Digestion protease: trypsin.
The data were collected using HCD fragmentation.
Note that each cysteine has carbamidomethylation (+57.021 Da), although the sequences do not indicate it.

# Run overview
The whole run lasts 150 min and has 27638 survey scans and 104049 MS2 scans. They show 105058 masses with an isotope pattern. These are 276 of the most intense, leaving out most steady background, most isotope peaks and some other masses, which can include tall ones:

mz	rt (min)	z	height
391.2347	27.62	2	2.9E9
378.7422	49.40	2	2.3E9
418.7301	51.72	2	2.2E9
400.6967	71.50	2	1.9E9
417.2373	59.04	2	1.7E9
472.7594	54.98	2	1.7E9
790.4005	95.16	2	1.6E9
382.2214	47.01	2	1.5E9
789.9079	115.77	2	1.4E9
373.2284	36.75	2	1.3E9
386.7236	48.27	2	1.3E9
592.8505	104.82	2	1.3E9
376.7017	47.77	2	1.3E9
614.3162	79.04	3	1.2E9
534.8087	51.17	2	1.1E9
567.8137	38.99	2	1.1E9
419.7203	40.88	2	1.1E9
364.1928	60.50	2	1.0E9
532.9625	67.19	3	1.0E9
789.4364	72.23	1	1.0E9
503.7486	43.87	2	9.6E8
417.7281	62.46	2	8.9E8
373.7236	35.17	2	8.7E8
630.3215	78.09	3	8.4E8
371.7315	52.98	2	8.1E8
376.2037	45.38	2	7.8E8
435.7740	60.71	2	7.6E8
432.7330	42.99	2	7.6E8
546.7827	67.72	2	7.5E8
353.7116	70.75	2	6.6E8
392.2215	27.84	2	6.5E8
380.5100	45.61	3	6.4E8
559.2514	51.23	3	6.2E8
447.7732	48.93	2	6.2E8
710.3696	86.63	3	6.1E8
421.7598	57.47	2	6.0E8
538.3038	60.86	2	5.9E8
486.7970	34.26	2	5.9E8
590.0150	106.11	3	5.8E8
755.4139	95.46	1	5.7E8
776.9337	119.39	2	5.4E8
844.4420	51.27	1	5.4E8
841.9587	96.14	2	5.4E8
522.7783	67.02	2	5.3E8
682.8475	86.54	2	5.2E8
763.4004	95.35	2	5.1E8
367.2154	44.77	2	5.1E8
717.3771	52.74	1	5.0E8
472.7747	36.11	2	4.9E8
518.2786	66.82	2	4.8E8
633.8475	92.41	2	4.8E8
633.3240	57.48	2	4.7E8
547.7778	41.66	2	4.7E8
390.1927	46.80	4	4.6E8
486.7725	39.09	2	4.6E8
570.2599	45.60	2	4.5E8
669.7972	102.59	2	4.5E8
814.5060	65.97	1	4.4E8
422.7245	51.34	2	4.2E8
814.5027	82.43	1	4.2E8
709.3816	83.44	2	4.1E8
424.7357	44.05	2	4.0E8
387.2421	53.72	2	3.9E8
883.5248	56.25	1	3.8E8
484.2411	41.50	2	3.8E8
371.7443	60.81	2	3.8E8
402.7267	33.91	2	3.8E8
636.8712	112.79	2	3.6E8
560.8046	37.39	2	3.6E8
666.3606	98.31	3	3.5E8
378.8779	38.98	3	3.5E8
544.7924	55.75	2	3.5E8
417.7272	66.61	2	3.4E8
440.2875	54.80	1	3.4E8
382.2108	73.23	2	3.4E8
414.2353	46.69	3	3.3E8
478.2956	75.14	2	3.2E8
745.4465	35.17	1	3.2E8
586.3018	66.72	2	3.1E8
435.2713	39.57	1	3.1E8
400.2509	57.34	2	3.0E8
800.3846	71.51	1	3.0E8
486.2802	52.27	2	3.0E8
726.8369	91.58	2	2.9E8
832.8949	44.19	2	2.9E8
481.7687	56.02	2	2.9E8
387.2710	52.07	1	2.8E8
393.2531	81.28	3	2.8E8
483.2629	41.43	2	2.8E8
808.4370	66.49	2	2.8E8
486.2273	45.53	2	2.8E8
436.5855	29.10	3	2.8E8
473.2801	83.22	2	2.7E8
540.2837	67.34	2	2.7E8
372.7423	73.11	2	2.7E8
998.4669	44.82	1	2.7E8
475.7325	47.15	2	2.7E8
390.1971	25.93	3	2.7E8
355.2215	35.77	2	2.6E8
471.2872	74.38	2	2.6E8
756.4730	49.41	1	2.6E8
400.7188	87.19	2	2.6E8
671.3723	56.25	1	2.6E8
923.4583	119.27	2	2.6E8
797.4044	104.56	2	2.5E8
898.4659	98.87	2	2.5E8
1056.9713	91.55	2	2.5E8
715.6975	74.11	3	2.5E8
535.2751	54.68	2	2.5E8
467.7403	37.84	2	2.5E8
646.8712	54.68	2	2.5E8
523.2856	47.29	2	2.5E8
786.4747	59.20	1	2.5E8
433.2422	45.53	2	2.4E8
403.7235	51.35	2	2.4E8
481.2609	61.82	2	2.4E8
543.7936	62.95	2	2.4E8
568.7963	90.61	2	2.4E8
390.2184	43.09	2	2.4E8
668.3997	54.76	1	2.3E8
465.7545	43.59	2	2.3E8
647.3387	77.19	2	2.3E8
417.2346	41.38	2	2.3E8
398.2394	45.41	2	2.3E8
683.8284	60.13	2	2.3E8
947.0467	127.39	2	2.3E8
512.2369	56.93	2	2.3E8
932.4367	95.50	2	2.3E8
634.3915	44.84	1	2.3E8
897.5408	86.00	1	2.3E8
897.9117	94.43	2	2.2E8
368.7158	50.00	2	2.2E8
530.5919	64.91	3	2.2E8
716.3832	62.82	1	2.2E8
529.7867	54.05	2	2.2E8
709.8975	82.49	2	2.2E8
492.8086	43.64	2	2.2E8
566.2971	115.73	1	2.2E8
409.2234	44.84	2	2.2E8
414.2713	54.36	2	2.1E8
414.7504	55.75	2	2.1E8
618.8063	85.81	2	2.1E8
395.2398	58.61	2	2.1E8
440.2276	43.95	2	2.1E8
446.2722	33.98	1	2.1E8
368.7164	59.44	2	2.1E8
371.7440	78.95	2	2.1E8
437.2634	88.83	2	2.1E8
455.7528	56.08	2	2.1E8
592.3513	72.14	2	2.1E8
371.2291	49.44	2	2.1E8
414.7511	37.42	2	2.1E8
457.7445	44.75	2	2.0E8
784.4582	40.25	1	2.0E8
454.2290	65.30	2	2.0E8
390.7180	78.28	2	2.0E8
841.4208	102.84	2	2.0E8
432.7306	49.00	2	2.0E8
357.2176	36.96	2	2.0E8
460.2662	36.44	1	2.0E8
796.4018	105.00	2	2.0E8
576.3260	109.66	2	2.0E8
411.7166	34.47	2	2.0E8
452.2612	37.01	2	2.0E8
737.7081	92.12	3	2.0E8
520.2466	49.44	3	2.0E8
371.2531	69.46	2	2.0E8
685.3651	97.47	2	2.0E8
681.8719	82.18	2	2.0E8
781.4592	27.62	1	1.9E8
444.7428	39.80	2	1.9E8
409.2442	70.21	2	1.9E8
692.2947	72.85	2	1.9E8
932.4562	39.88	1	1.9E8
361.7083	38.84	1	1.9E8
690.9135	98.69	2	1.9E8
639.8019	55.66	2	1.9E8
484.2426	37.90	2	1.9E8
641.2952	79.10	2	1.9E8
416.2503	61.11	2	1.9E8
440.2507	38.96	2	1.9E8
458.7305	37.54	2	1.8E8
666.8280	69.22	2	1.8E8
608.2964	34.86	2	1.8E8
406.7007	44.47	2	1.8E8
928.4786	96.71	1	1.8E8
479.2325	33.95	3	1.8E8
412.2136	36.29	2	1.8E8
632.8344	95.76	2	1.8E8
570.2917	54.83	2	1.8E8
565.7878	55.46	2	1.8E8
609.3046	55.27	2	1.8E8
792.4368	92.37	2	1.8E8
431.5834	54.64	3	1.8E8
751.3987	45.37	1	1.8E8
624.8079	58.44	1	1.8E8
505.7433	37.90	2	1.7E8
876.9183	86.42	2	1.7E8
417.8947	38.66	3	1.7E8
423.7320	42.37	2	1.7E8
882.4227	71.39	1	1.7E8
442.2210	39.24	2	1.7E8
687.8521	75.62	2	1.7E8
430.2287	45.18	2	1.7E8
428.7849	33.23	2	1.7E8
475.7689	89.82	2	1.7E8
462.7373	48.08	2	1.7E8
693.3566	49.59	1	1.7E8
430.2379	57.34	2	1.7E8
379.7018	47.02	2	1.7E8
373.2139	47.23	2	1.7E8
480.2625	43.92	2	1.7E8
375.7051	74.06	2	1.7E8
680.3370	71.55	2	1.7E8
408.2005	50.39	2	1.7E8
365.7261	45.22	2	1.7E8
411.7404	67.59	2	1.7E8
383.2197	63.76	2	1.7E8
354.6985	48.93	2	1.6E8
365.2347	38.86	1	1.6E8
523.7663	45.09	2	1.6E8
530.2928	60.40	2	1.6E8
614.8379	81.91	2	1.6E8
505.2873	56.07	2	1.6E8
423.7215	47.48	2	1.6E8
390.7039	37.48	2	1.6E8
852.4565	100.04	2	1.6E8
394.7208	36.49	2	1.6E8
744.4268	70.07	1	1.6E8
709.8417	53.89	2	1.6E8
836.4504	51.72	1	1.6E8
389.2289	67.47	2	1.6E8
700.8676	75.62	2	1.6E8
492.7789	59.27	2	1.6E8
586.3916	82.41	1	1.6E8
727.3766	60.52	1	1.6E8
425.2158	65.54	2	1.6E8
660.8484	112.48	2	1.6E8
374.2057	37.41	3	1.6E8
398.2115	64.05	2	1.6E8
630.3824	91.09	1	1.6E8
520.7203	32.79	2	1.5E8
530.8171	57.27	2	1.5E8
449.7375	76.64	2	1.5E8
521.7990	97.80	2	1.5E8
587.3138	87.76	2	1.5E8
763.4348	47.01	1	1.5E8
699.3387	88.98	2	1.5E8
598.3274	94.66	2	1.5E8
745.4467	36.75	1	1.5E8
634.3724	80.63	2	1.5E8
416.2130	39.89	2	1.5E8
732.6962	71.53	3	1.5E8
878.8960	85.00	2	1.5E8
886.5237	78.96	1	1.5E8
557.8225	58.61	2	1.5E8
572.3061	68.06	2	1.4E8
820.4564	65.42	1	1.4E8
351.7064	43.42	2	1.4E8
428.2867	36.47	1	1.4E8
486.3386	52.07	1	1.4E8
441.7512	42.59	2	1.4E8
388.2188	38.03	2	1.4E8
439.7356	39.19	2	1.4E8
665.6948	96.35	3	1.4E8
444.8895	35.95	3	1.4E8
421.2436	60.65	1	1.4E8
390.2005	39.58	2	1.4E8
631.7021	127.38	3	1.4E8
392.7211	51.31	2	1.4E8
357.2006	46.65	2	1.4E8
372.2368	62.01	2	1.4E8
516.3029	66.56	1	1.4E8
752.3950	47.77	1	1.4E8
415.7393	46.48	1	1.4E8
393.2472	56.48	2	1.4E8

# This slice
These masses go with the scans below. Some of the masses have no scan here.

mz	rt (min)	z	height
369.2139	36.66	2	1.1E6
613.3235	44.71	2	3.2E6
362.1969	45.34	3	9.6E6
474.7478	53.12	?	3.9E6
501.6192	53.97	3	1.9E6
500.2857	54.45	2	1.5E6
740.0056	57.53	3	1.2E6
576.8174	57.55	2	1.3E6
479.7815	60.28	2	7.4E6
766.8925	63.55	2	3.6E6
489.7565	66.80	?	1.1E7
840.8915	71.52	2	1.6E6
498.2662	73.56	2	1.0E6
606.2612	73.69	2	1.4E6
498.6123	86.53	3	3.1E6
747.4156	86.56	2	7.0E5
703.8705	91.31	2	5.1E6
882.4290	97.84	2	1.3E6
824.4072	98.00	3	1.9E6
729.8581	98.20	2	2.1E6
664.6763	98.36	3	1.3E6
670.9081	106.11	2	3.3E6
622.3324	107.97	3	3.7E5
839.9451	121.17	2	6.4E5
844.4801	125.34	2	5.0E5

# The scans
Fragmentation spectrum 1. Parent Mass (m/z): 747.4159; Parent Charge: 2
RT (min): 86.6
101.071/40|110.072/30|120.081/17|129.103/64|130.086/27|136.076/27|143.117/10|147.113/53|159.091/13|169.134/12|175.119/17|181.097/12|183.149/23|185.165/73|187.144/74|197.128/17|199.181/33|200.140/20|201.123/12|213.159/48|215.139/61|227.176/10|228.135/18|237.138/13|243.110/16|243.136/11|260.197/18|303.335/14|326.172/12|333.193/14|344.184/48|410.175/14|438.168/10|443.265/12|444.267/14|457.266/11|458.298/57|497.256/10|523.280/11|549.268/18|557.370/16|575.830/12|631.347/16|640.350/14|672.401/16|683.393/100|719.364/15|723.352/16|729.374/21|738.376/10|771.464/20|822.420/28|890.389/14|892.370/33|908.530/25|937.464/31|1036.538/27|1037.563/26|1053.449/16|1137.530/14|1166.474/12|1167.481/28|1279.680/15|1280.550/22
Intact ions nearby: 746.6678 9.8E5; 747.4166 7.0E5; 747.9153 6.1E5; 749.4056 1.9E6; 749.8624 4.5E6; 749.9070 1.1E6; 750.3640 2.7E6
Marked peaks: {"y(1) +K": 147.11, "y(2) +L": 260.20, "y(4) +PT": 458.30, "y(5) +V": 557.37, "y(6) +D": 672.40, "y(7) +V": 771.46, "y(8) +H": 908.53, "y(9) +E": 1037.56, "y(10)^2 +I": 575.83, "y(11) +E": 1279.68, "y(11)^2": 640.35, "b(2) +TI": 215.14, "b(3) +E": 344.18, "b(4) +I": 457.27, "b(8)": 937.46, "b(9) +V": 1036.54, "y(1)-H2O": 129.10, "y(1)-NH3": 130.09, "y(11)-H2O^2": 631.35, "b(2)-H2O": 197.13, "b(3)-H2O": 326.17, "a(2)": 187.14, "int(IE)": 243.14, "immonium H": 110.07}
Top candidate: TIEIEHVDVPTLK
ID confidence: confident

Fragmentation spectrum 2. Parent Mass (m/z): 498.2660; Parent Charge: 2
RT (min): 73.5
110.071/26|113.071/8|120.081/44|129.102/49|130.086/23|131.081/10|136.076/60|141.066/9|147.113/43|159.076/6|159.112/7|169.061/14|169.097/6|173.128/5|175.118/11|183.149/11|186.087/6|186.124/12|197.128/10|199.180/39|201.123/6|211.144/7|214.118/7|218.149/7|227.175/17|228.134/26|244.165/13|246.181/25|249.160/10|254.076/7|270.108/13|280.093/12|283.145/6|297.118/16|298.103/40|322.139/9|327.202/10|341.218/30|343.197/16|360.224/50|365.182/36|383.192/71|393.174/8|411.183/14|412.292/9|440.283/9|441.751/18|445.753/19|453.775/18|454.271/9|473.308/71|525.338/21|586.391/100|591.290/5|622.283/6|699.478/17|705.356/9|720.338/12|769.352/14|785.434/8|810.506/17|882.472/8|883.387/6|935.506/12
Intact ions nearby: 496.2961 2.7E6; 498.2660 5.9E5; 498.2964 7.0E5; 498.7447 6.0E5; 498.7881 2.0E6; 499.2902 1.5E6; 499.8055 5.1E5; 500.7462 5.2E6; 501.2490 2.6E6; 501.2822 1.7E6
Marked peaks: {"y(1) +K": 147.11, "y(3) +VN": 360.22, "y(5) +DM[Oxidation]": 622.28, "y(6) +F": 769.35, "b(2) +LI": 227.18, "y(1)-H2O": 129.10, "y(1)-NH3": 130.09, "y(3)-NH3": 343.20, "y(6)-CH4SO": 705.36, "a(2)": 199.18, "immonium F": 120.08}
Top candidate: LIFDM[Oxidation]VNK
ID confidence: possible
Also possible: LLFDM[Oxidation]VNK (possible)

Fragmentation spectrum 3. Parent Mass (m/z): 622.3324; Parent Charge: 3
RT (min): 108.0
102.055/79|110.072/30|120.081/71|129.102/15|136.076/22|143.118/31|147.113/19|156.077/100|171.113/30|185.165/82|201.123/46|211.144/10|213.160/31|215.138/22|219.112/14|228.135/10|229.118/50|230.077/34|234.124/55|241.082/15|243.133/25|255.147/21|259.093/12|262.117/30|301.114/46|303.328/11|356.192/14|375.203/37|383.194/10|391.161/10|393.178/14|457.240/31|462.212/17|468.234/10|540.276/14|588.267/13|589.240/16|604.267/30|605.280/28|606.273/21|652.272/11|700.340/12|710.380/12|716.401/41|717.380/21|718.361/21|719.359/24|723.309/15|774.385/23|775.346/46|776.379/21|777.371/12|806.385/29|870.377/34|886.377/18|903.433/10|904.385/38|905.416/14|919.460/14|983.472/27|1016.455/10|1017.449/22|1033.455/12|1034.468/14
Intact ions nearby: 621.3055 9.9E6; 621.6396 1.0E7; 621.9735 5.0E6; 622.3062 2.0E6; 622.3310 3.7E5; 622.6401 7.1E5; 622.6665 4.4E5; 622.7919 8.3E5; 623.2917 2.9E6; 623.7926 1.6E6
Marked peaks: {"y(1) +K": 147.11, "y(3) +MD": 393.18, "y(6) +PLL": 716.40, "b(8)^2": 462.21, "y(1)-H2O": 129.10, "y(12)-NH3^2": 717.38, "b(8)-H2O": 905.42, "a(2)": 171.11, "immonium E": 102.06, "immonium H": 110.07}
Top candidate: TPTDIHEEIIPLLMDK
ID confidence: possible

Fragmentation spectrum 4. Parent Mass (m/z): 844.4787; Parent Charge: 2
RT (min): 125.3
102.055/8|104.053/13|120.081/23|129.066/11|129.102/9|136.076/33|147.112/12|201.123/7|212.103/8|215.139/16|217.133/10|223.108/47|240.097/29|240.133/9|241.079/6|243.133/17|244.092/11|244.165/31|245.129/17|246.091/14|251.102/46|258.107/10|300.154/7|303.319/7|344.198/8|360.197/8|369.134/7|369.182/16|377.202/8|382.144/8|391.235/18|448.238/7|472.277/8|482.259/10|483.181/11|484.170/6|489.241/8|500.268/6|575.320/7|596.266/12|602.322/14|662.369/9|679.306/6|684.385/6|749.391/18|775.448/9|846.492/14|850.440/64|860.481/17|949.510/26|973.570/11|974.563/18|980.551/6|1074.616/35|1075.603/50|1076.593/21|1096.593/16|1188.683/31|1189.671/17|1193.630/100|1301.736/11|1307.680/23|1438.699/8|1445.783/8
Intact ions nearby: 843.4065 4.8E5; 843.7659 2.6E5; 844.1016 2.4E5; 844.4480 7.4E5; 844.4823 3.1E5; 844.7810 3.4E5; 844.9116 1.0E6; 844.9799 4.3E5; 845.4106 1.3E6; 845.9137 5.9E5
Marked peaks: {"y(1) +K": 147.11, "y(3) +TE": 377.20, "y(4) +A": 448.24, "y(6) +TL": 662.37, "y(7) +L": 775.45, "y(8) +A": 846.49, "y(10) +TQ": 1075.60, "y(11) +L": 1188.68, "b(2) +LE": 243.13, "b(3) +G": 300.15, "b(5) +SI": 500.27, "y(1)-H2O": 129.10, "b(5)-H2O": 482.26, "a(2)": 215.14, "a(5)": 472.28, "immonium E": 102.06}
Top candidate: LEGSILTQALTLATEK
ID confidence: confident

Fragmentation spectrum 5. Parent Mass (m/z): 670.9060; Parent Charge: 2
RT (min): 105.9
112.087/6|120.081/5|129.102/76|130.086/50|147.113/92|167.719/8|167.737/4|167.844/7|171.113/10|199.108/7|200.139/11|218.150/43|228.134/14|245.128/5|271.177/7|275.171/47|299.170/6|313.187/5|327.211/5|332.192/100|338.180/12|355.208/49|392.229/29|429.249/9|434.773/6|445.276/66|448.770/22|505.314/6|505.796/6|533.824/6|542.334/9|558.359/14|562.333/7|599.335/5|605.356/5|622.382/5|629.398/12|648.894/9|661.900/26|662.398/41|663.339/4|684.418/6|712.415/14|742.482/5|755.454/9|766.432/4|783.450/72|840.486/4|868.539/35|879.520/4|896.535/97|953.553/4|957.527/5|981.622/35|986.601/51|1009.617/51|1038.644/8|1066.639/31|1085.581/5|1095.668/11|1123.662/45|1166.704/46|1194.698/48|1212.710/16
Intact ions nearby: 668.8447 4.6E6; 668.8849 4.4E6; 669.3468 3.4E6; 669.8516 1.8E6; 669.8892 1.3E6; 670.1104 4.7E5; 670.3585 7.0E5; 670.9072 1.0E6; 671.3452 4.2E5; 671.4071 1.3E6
Marked peaks: {"y(1) +K": 147.11, "y(2) +A": 218.15, "y(3) +G": 275.17, "y(4) +G": 332.19, "y(5) +L": 445.28, "y(6) +I": 558.36, "y(7) +A": 629.40, "y(8) +L": 742.48, "y(10) +PF": 986.60, "y(12)^2 +TR": 622.38, "b(2) +PT": 199.11, "b(3) +R": 355.21, "b(5) +PF": 599.34, "b(6) +L": 712.42, "b(7) +A": 783.45, "b(7)^2": 392.23, "b(8) +I": 896.54, "b(8)^2": 448.77, "b(9) +L": 1009.62, "b(9)^2": 505.31, "b(10) +G": 1066.64, "b(10)^2": 533.82, "b(11) +G": 1123.66, "b(11)^2": 562.33, "b(12) +A": 1194.70, "y(1)-H2O": 129.10, "y(1)-NH3": 130.09, "y(2)-H2O": 200.14, "b(3)-NH3": 338.18, "a(2)": 171.11, "a(3)": 327.21, "a(6)": 684.42, "a(7)": 755.45, "a(8)": 868.54, "a(9)": 981.62, "a(10)": 1038.64, "a(11)": 1095.67, "a(12)": 1166.70, "parent-H2O^2": 661.90, "parent-NH3^2": 662.40, "int(LGG)": 228.13, "int(PF)": 245.13, "int(LGGA)": 299.17, "int(PFLA)": 429.25, "int(PFLAI)": 542.33, "immonium R-NH3": 112.09, "immonium F": 120.08}
Top candidate: PTRPFLAILGGAK
ID confidence: confident

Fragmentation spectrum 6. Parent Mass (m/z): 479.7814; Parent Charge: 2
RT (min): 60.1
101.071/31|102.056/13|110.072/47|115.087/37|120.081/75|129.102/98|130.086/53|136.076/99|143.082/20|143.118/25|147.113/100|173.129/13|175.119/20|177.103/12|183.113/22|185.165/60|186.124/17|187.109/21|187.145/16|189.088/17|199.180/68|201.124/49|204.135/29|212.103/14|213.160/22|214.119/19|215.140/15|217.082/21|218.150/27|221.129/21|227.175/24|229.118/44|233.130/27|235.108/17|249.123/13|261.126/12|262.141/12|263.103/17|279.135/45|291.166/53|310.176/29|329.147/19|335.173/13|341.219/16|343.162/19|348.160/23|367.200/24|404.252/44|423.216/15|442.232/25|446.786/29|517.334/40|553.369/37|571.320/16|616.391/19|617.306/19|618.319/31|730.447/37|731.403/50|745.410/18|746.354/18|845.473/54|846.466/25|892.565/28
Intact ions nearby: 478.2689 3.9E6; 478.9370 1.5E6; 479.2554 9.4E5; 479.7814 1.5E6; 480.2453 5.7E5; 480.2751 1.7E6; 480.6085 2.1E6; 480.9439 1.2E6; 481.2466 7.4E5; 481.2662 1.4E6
Marked peaks: {"y(1) +K": 147.11, "y(2) +G": 204.14, "y(3) +S": 291.17, "y(4) +I": 404.25, "y(5) +I": 517.33, "y(7) +NV": 730.45, "y(8) +D": 845.47, "b(2) +ID": 229.12, "b(3) +N": 343.16, "b(4) +V": 442.23, "y(1)-H2O": 129.10, "y(1)-NH3": 130.09, "y(2)-H2O": 186.12, "y(2)-NH3": 187.11, "a(2)": 201.12, "int(DNV)": 329.15}
Top candidate: IDNVIISGK
ID confidence: confident

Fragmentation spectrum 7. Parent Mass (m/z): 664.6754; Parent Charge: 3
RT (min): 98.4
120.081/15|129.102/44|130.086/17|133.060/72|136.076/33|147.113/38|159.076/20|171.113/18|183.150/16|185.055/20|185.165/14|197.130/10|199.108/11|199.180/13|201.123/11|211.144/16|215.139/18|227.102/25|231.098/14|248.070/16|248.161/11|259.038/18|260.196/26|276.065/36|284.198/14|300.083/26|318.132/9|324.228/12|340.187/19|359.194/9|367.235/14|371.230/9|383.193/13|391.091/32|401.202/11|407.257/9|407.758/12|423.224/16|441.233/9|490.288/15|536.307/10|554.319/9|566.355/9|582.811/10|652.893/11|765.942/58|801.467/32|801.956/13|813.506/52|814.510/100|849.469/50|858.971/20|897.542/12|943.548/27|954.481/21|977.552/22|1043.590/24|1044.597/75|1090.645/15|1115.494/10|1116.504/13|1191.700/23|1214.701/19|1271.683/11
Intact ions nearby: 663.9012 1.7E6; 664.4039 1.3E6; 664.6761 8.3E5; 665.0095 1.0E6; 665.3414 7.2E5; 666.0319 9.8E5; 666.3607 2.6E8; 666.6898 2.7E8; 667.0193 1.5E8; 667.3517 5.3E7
Marked peaks: {"y(1) +K": 147.11, "y(2) +L": 260.20, "y(7)": 849.47, "y(9) +IK": 1090.65, "y(10) +T": 1191.70, "y(11)^2 +L": 652.89, "y(13)^2 +PE": 765.94, "y(14)^2 +A": 801.47, "y(15)^2 +D": 858.97, "b(2) +DC": 276.07, "b(3) +D": 391.09, "y(1)-H2O": 129.10, "y(1)-NH3": 130.09, "y(3)-H2O": 371.23, "a(2)": 248.07, "int(PEL)": 340.19, "int(PELT)": 441.23, "int(PELTI)": 554.32, "immonium Y": 136.08}
Top candidate: DCDAPELTIKPSYIELK
ID confidence: confident

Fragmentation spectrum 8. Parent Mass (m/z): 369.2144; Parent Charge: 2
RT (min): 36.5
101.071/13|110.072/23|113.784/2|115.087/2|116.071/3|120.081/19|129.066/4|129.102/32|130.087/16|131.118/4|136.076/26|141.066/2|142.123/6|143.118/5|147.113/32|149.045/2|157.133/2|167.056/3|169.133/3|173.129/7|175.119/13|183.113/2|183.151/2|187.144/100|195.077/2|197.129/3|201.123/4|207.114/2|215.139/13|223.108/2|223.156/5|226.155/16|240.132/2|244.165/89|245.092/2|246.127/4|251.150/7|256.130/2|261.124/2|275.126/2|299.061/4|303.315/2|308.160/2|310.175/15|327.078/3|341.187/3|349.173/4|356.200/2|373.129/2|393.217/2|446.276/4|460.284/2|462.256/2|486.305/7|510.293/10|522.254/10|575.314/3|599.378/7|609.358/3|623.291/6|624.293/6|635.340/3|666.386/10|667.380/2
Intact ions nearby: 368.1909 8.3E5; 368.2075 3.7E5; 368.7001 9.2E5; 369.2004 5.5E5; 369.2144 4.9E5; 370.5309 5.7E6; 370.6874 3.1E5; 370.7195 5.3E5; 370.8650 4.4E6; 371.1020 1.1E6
Marked peaks: {"y(1) +K": 147.11, "y(2) +Y": 310.18, "y(4) +TV": 510.29, "y(5) +V": 609.36, "y(6) +G": 666.39, "b(2) +AG": 129.07, "y(1)-H2O": 129.10, "y(1)-NH3": 130.09, "a(2)": 101.07, "immonium Y": 136.08}
Top candidate: AGVTVYK
ID confidence: confident

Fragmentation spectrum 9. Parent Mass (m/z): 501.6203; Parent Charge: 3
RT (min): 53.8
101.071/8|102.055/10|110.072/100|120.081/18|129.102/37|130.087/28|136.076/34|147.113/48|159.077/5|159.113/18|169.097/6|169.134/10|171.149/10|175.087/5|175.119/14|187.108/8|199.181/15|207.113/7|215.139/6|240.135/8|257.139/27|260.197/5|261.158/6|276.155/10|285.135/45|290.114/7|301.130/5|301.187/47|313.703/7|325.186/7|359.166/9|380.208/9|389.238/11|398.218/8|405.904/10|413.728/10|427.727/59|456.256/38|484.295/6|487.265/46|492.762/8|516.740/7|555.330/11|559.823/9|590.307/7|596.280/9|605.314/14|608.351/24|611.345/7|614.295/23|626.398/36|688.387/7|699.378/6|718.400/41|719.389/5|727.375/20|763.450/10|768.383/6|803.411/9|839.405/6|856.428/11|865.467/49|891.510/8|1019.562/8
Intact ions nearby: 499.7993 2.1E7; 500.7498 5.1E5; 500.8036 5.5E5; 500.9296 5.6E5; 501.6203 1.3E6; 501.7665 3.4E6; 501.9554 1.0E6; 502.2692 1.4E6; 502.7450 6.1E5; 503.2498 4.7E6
Marked peaks: {"y(1) +R": 175.12, "y(5)": 626.40, "y(5)^2": 313.70, "y(6) +H": 763.45, "y(7) +Q": 891.51, "y(8) +Q": 1019.56, "y(9)^2 +V": 559.82, "y(10)^2 +P": 608.35, "y(10)^3": 405.90, "b(2) +VS": 187.11, "b(2)-H2O": 169.10, "a(2)": 159.11, "int(PVQ)": 325.19, "int(PVQQH)": 590.31, "immonium Q": 101.07, "immonium H": 110.07}
Top candidate: VSTPVQQHPLLQR
ID confidence: confident

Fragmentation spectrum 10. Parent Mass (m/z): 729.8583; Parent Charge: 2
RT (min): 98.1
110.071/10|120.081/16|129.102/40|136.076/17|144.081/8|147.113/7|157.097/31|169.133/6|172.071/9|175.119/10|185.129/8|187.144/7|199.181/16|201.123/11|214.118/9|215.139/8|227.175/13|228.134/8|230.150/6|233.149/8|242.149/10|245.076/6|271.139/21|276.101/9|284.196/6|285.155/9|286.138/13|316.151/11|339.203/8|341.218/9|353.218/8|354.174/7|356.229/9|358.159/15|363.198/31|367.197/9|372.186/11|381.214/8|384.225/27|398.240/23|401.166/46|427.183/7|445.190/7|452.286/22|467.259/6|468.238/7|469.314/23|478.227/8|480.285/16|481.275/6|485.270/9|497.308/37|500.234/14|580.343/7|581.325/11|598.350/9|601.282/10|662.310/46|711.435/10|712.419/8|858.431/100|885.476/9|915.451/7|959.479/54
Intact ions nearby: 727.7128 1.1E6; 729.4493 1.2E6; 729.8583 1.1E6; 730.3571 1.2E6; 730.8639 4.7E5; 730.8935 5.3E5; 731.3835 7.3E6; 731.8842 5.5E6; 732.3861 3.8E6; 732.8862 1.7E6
Marked peaks: no assignments
Top candidate: no peptide assigned

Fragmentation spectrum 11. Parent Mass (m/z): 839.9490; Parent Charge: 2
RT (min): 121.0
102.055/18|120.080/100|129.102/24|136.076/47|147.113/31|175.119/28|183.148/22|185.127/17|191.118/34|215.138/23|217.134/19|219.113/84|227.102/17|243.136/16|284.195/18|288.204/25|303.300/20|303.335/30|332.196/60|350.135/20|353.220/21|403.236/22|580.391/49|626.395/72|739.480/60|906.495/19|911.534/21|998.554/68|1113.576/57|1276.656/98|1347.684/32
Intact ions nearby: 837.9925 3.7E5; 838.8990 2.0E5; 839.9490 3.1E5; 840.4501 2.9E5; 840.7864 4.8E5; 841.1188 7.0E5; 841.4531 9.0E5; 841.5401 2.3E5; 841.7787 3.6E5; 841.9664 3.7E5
Marked peaks: {"y(1) +R": 175.12, "y(2) +L": 288.20, "y(5) +PQL": 626.40, "y(6) +L": 739.48, "y(8) +GD": 911.53, "y(9) +S": 998.55, "y(10) +D": 1113.58, "y(11) +Y": 1276.66, "y(12) +A": 1347.68, "b(2) +FA": 219.11, "b(3) +L": 332.20, "b(4) +A": 403.24, "a(2)": 191.12, "int(AL)": 185.13, "int(AYD)": 350.14, "immonium F": 120.08, "immonium Y": 136.08}
Top candidate: FALAYDSGDLPQLLR
ID confidence: confident

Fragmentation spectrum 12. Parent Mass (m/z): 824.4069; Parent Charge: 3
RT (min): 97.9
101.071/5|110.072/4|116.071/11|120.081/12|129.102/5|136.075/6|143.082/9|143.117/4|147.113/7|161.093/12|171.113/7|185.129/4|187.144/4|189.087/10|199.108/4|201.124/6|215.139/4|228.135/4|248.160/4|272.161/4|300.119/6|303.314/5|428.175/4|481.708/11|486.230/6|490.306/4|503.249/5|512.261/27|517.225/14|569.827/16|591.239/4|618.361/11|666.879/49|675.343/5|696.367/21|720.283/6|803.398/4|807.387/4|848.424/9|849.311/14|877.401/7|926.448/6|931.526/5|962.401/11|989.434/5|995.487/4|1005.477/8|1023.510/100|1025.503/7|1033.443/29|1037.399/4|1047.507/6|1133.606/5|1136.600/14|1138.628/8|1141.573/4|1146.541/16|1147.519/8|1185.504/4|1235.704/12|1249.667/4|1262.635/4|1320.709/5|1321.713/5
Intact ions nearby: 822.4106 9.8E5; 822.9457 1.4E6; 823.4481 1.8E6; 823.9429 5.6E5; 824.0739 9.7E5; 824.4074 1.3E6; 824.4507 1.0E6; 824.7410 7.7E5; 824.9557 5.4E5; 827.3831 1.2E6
Marked peaks: {"y(1) +K": 147.11, "y(4) +HSD": 486.23, "y(6) +PL": 696.37, "y(8) +TE": 926.45, "y(9) +P": 1023.51, "y(9)^2": 512.26, "y(10) +I": 1136.60, "y(11) +I": 1249.67, "y(12) +A": 1320.71, "y(20)^2": 1141.57, "b(2) +ST": 189.09, "b(9)": 1037.40, "y(1)-H2O": 129.10, "y(7)-H2O": 807.39, "y(9)-H2O^2": 503.25, "a(2)": 161.09, "int(PSD)": 300.12, "int(PSDQ)": 428.18, "int(PSDQY)": 591.24, "int(PTEPLH)": 675.34, "int(PSDQYE)": 720.28, "immonium Q": 101.07, "immonium H": 110.07, "immonium Y": 136.08, "y(12) 13C": 1321.71}
Top candidate: STPSDQYEEIAIIPTEPLHSDK via the M+1 peak
ID confidence: probable

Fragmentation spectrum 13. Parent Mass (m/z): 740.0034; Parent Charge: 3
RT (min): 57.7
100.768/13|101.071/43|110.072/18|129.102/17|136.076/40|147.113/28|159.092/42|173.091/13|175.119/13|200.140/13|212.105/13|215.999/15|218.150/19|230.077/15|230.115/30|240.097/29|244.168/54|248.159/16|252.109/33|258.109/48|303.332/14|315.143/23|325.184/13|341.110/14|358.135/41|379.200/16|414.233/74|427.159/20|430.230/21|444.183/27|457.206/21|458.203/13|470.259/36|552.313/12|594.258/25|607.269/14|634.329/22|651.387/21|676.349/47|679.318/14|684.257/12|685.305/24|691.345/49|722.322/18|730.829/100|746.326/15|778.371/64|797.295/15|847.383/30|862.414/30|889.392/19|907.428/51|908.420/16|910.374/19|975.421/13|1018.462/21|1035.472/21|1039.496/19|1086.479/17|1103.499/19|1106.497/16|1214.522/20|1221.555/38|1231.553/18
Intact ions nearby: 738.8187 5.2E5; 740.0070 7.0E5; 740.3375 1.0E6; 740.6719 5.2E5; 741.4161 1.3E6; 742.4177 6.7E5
Marked peaks: {"y(1) +K": 147.11, "y(2) +P": 244.17, "y(4) +PE": 470.26, "y(6) +M[Oxidation]E": 746.33, "y(7) +T": 847.38, "y(9) +QQ": 1103.50, "y(10) +Q": 1231.55, "b(2) +ND": 230.08, "b(3) +Q": 358.14, "b(4) +V": 457.21, "y(1)-H2O": 129.10, "y(9)-CH4SO": 1039.50, "y(9)-NH3": 1086.48, "y(10)-NH3": 1214.52, "y(10)-H2O^2": 607.27, "b(3)-NH3": 341.11, "immonium Q": 101.07}
Top candidate: NDQVSGSDAIQQQTM[Oxidation]EPEPK
ID confidence: confident

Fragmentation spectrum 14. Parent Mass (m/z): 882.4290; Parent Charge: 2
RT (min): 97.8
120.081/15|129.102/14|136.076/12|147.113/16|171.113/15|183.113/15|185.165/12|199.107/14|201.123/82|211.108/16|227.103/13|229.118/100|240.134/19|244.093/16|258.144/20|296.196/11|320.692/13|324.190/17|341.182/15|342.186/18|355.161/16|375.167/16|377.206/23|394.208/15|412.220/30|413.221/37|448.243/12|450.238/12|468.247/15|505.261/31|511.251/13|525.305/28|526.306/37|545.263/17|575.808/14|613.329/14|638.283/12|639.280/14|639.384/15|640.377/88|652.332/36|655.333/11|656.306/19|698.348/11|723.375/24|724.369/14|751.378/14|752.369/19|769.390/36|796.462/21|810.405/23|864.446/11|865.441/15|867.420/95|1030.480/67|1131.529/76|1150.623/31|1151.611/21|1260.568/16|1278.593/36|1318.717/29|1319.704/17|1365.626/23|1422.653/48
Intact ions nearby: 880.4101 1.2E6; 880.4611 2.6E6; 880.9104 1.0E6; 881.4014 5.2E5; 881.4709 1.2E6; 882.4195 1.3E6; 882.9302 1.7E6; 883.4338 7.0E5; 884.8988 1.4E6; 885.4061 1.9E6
Marked peaks: {"y(1) +K": 147.11, "y(3) +TE": 377.21, "y(4) +A": 448.24, "y(5) +G": 505.26, "y(6) +F": 652.33, "y(7) +A": 723.38, "y(8) +S": 810.41, "y(9) +G": 867.42, "y(10) +Y": 1030.48, "y(11) +T": 1131.53, "y(12) +F": 1278.59, "y(13) +S": 1365.63, "y(14) +G": 1422.65, "b(2) +EV": 229.12, "y(1)-H2O": 129.10, "y(2)-H2O": 258.14, "y(12)-H2O": 1260.57, "b(2)-H2O": 211.11, "b(3)-H2O": 324.19, "b(5)-H2O": 468.25, "a(2)": 201.12, "int(IG)": 171.11, "immonium F": 120.08, "immonium Y": 136.08}
Top candidate: EVIGSFTYGSAFGATEK
ID confidence: confident

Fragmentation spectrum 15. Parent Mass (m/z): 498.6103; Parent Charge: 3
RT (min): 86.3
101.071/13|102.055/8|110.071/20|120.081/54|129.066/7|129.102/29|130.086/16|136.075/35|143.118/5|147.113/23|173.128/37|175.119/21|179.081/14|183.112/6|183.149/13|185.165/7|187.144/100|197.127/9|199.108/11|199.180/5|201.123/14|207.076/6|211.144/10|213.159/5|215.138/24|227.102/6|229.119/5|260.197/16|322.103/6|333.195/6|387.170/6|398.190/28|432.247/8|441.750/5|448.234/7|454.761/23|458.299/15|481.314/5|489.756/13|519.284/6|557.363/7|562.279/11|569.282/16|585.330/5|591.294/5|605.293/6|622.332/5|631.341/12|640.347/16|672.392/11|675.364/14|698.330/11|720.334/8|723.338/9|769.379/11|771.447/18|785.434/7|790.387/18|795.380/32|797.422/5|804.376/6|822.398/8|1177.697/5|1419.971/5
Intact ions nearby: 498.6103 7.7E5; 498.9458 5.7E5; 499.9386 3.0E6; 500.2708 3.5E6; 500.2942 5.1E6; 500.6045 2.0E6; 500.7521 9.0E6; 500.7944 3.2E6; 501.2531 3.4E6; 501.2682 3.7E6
The same neutral mass as scan 1, in a different charge state and at about the same time. Recurring here: scan 1's b(2), y(1), y(2), y(4), y(5), y(6) and y(11)^2.
Marked peaks: {"y(1) +K": 147.11, "y(2) +L": 260.20, "y(4) +PT": 458.30, "y(5) +V": 557.36, "y(6) +D": 672.39, "y(8)^2 +HV": 454.76, "y(9)^2 +E": 519.28, "y(11)^2 +EI": 640.35, "b(2) +TI": 215.14, "y(1)-H2O": 129.10, "y(1)-NH3": 130.09, "y(11)-H2O^2": 631.34, "b(2)-H2O": 197.13, "a(2)": 187.14, "immonium E": 102.06, "immonium H": 110.07}
Top candidate: TIEIEHVDVPTLK
ID confidence: confident

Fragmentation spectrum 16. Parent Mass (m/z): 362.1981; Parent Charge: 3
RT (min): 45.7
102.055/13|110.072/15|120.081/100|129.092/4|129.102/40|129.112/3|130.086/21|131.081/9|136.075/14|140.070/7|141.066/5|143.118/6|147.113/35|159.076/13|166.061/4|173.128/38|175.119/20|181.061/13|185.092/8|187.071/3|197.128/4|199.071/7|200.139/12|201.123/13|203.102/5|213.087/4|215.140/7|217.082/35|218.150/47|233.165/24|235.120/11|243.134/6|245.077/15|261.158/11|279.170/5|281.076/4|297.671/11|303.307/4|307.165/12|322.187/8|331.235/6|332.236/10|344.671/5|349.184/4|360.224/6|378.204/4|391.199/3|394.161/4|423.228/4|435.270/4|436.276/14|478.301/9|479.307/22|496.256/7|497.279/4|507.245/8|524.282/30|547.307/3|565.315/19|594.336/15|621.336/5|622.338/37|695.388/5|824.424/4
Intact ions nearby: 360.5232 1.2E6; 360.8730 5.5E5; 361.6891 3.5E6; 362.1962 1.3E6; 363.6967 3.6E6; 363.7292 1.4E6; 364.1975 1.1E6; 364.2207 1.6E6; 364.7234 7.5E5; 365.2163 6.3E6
Marked peaks: {"y(1) +K": 147.11, "y(2)^2 +N": 131.08, "y(3) +V": 360.22, "y(4) +H": 497.28, "y(5) +P": 594.34, "y(5)^2": 297.67, "y(6) +T": 695.39, "b(2) +FI": 261.16, "b(7)": 824.42, "y(1)-H2O": 129.10, "y(1)-NH3": 130.09, "a(2)": 233.17, "immonium E": 102.06, "immonium H": 110.07, "immonium F": 120.08}
Top candidate: FIETPHVNK
ID confidence: confident

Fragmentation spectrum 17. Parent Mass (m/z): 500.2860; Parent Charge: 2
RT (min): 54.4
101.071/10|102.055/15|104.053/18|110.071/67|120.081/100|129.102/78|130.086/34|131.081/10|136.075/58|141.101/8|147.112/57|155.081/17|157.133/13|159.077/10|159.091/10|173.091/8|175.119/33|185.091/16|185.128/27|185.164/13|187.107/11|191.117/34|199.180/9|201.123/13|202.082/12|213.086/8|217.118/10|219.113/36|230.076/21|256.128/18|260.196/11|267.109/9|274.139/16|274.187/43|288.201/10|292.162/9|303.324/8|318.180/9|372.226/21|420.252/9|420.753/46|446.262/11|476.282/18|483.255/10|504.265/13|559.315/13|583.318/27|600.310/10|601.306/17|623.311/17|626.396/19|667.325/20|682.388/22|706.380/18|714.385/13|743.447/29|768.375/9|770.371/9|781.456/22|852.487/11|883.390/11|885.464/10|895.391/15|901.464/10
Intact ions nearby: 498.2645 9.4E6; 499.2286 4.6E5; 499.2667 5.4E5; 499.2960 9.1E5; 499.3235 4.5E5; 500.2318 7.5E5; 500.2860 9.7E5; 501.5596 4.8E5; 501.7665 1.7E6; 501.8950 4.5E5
Marked peaks: {"y(1) +K": 147.11, "y(4) +ELG": 446.26, "y(5) +H": 583.32, "y(5)^2": 292.16, "y(6) +V": 682.39, "y(7) +V": 781.46, "y(8) +A": 852.49, "b(2) +FA": 219.11, "b(3) +V": 318.18, "y(1)-H2O": 129.10, "y(1)-NH3": 130.09, "y(2)-NH3": 187.11, "a(2)": 191.12, "immonium E": 102.06, "immonium H": 110.07, "immonium F": 120.08}
Top candidate: FAVVHELGK
ID confidence: confident

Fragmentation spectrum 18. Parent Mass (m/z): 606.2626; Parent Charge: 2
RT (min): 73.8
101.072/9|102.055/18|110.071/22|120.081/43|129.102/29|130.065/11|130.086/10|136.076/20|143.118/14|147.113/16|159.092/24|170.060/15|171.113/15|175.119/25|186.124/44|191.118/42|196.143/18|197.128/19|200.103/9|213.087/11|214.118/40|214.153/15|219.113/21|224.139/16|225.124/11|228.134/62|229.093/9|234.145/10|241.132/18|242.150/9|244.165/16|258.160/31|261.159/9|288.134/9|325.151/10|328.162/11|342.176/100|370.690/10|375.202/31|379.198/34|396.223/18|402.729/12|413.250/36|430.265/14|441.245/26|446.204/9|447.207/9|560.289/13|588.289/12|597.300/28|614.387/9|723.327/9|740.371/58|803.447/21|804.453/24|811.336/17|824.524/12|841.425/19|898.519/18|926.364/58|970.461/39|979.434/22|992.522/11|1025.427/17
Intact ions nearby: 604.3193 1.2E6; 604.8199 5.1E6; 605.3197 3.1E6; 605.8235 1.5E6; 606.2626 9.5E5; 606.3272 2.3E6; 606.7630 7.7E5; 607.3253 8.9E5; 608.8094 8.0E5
Marked peaks: {"y(1) +R": 175.12, "y(6)": 811.34, "y(7) +D": 926.36, "y(8) +V": 1025.43, "a(2)": 258.16, "immonium E": 102.06, "immonium F": 120.08, "immonium W": 159.09}
Top candidate: WVDCFAEER
ID confidence: confident

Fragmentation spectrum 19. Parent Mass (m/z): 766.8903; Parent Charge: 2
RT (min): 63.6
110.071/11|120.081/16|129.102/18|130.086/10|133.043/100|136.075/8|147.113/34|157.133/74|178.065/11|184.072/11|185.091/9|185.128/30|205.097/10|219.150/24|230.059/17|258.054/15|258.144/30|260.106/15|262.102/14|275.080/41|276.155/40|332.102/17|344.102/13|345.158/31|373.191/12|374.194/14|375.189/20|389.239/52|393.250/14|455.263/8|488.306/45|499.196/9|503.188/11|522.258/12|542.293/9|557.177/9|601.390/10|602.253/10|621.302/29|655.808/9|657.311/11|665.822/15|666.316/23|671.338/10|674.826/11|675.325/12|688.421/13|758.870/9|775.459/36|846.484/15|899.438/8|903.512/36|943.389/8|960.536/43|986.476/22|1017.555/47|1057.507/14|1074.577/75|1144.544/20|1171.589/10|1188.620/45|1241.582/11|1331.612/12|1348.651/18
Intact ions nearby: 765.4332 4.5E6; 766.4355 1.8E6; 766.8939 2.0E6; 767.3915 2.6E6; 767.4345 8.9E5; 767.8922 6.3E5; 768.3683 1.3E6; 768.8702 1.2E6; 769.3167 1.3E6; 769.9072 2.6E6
Marked peaks: {"y(1) +K": 147.11, "y(2) +E": 276.16, "y(3) +I": 389.24, "y(4) +V": 488.31, "y(5) +I": 601.39, "y(6) +S": 688.42, "y(7) +S": 775.46, "y(8) +A": 846.48, "y(9) +G": 903.51, "y(10) +G": 960.54, "y(11) +G": 1017.56, "y(12) +G": 1074.58, "y(13) +N": 1188.62, "y(14) +C": 1348.65, "y(14)^2": 674.83, "b(2) +AI": 185.13, "b(3) +C": 345.16, "b(13)": 1144.54, "y(1)-H2O": 129.10, "y(1)-NH3": 130.09, "y(2)-H2O": 258.14, "y(13)-NH3": 1171.59, "y(14)-NH3": 1331.61, "y(14)-H2O^2": 665.82, "y(14)-NH3^2": 666.32, "b(5)-NH3": 499.20, "a(2)": 157.13, "int(CN)": 275.08, "int(CNG)": 332.10, "immonium C(cam)": 133.04, "y(14)^2 13C": 675.33}
Top candidate: AICNGGGGASSIVIEK
ID confidence: confident

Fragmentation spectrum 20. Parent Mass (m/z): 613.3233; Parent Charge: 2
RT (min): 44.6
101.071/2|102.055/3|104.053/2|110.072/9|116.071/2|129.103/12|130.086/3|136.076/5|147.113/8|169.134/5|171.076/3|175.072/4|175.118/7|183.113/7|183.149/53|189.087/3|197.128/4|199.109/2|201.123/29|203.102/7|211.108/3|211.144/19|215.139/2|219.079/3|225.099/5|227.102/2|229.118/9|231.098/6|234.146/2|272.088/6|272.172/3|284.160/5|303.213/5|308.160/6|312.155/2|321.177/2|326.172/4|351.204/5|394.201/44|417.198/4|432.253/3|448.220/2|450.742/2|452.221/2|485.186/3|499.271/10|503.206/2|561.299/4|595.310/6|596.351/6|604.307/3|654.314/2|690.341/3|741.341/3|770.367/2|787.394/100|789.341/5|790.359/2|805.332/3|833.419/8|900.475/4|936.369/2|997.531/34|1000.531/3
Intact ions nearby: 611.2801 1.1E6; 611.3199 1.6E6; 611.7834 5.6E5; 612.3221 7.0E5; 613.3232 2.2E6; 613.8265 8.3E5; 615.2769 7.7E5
Marked peaks: no assignments
Top candidate: not identified

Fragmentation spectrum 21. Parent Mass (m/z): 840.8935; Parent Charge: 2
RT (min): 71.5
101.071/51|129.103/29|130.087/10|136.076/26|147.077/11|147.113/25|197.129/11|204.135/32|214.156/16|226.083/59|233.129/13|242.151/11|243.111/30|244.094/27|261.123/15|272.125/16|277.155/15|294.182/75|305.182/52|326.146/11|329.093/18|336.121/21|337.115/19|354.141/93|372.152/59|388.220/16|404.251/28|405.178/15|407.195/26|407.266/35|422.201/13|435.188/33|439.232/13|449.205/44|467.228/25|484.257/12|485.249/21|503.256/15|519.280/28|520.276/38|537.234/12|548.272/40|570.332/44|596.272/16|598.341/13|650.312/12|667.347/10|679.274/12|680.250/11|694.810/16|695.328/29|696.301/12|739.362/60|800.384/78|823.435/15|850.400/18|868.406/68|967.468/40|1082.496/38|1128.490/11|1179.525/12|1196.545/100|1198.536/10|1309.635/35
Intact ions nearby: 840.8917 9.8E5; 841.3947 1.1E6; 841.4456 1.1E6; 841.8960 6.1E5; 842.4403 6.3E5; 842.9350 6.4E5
Marked peaks: {"y(1) +K": 147.11, "y(2) +G": 204.14, "y(3) +T": 305.18, "y(4) +V": 404.25, "y(5) +D": 519.28, "y(7) +GY": 739.36, "y(8) +E": 868.41, "y(9) +V": 967.47, "y(10) +D": 1082.50, "y(11) +N": 1196.55, "y(12) +I": 1309.64, "b(2) +EN": 244.09, "b(3) +Q": 372.15, "y(1)-H2O": 129.10, "y(1)-NH3": 130.09, "y(8)-H2O": 850.40, "y(11)-NH3": 1179.53, "b(2)-H2O": 226.08, "b(3)-H2O": 354.14, "b(4)-H2O": 467.23, "b(6)-H2O": 696.30, "int(QI-CO)": 214.16, "int(QI)": 242.15, "int(NQ)": 243.11, "int(GYD)": 336.12, "int(GYDV)": 435.19, "int(VEGY)": 449.21, "immonium Q": 101.07, "immonium Y": 136.08}
Top candidate: ENQINDVEGYDVTGK
ID confidence: confident

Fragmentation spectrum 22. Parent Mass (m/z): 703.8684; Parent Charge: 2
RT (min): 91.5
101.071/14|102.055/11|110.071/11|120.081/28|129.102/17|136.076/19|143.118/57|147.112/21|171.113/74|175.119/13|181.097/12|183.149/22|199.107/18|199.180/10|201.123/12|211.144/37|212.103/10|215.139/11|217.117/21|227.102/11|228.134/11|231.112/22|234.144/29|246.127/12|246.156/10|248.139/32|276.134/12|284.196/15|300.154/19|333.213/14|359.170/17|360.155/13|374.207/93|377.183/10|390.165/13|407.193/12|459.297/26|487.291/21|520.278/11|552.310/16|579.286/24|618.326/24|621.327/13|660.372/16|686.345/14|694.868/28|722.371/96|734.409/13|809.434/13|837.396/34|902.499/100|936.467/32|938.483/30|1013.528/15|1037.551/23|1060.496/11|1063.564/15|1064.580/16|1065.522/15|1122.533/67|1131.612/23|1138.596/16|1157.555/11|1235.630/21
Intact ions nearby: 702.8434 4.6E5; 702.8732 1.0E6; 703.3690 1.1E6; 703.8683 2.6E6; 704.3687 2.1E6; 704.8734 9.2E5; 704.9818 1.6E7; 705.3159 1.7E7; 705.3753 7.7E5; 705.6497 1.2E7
Marked peaks: {"y(1) +K": 147.11, "y(2) +S": 234.14, "y(3) +V": 333.21, "y(6) +PEY": 722.37, "y(7) +D": 837.40, "y(8) +V": 936.47, "y(10) +GE": 1122.53, "b(2) +GL": 171.11, "b(3) +L": 284.20, "y(1)-H2O": 129.10, "y(2)-NH3": 217.12, "a(2)": 143.12, "int(LGE)": 300.15, "int(PEY)": 390.17, "immonium E": 102.06, "immonium Y": 136.08}
Top candidate: GLLGEVDPEYVSK via the M+1 peak
ID confidence: probable

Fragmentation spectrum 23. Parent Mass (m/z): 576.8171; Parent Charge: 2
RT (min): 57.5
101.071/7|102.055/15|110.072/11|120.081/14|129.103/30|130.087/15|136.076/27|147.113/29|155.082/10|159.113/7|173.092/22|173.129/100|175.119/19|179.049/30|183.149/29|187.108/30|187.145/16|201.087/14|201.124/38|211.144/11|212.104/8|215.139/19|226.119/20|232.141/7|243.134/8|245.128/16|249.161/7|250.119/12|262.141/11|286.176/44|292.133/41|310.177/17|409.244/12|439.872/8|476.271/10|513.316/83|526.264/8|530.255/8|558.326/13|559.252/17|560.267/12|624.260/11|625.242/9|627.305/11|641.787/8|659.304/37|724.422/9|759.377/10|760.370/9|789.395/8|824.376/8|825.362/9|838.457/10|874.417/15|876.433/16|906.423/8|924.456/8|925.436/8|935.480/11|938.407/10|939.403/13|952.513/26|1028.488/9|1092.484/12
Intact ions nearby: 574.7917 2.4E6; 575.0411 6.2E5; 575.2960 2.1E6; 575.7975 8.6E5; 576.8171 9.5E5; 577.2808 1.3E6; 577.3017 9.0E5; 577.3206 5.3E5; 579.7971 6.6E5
Marked peaks: no assignments
Top candidate: unidentified

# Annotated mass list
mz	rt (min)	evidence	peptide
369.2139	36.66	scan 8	AGVTVYK
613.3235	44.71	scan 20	unknown
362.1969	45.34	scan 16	FIETPHVNK
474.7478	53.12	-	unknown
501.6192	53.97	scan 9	VSTPVQQHPLLQR
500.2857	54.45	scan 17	FAVVHELGK
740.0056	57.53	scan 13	NDQVSGSDAIQQQTM[Oxidation]EPEPK
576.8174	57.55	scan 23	unknown
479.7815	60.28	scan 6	IDNVIISGK
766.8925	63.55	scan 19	AICNGGGGASSIVIEK
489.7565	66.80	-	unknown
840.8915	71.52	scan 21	ENQINDVEGYDVTGK
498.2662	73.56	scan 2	LIFDM[Oxidation]VNK (I or L uncertain)
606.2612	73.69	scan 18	WVDCFAEER
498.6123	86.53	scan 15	TIEIEHVDVPTLK
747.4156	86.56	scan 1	TIEIEHVDVPTLK
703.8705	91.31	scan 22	GLLGEVDPEYVSK via the M+1 peak
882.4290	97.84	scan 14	EVIGSFTYGSAFGATEK
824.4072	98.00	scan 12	STPSDQYEEIAIIPTEPLHSDK via the M+1 peak
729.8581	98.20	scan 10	unknown
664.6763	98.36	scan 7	DCDAPELTIKPSYIELK
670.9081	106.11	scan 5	PTRPFLAILGGAK
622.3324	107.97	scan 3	TPTDIHEEIIPLLMDK (only a guess)
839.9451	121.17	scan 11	FALAYDSGDLPQLLR
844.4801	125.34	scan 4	LEGSILTQALTLATEK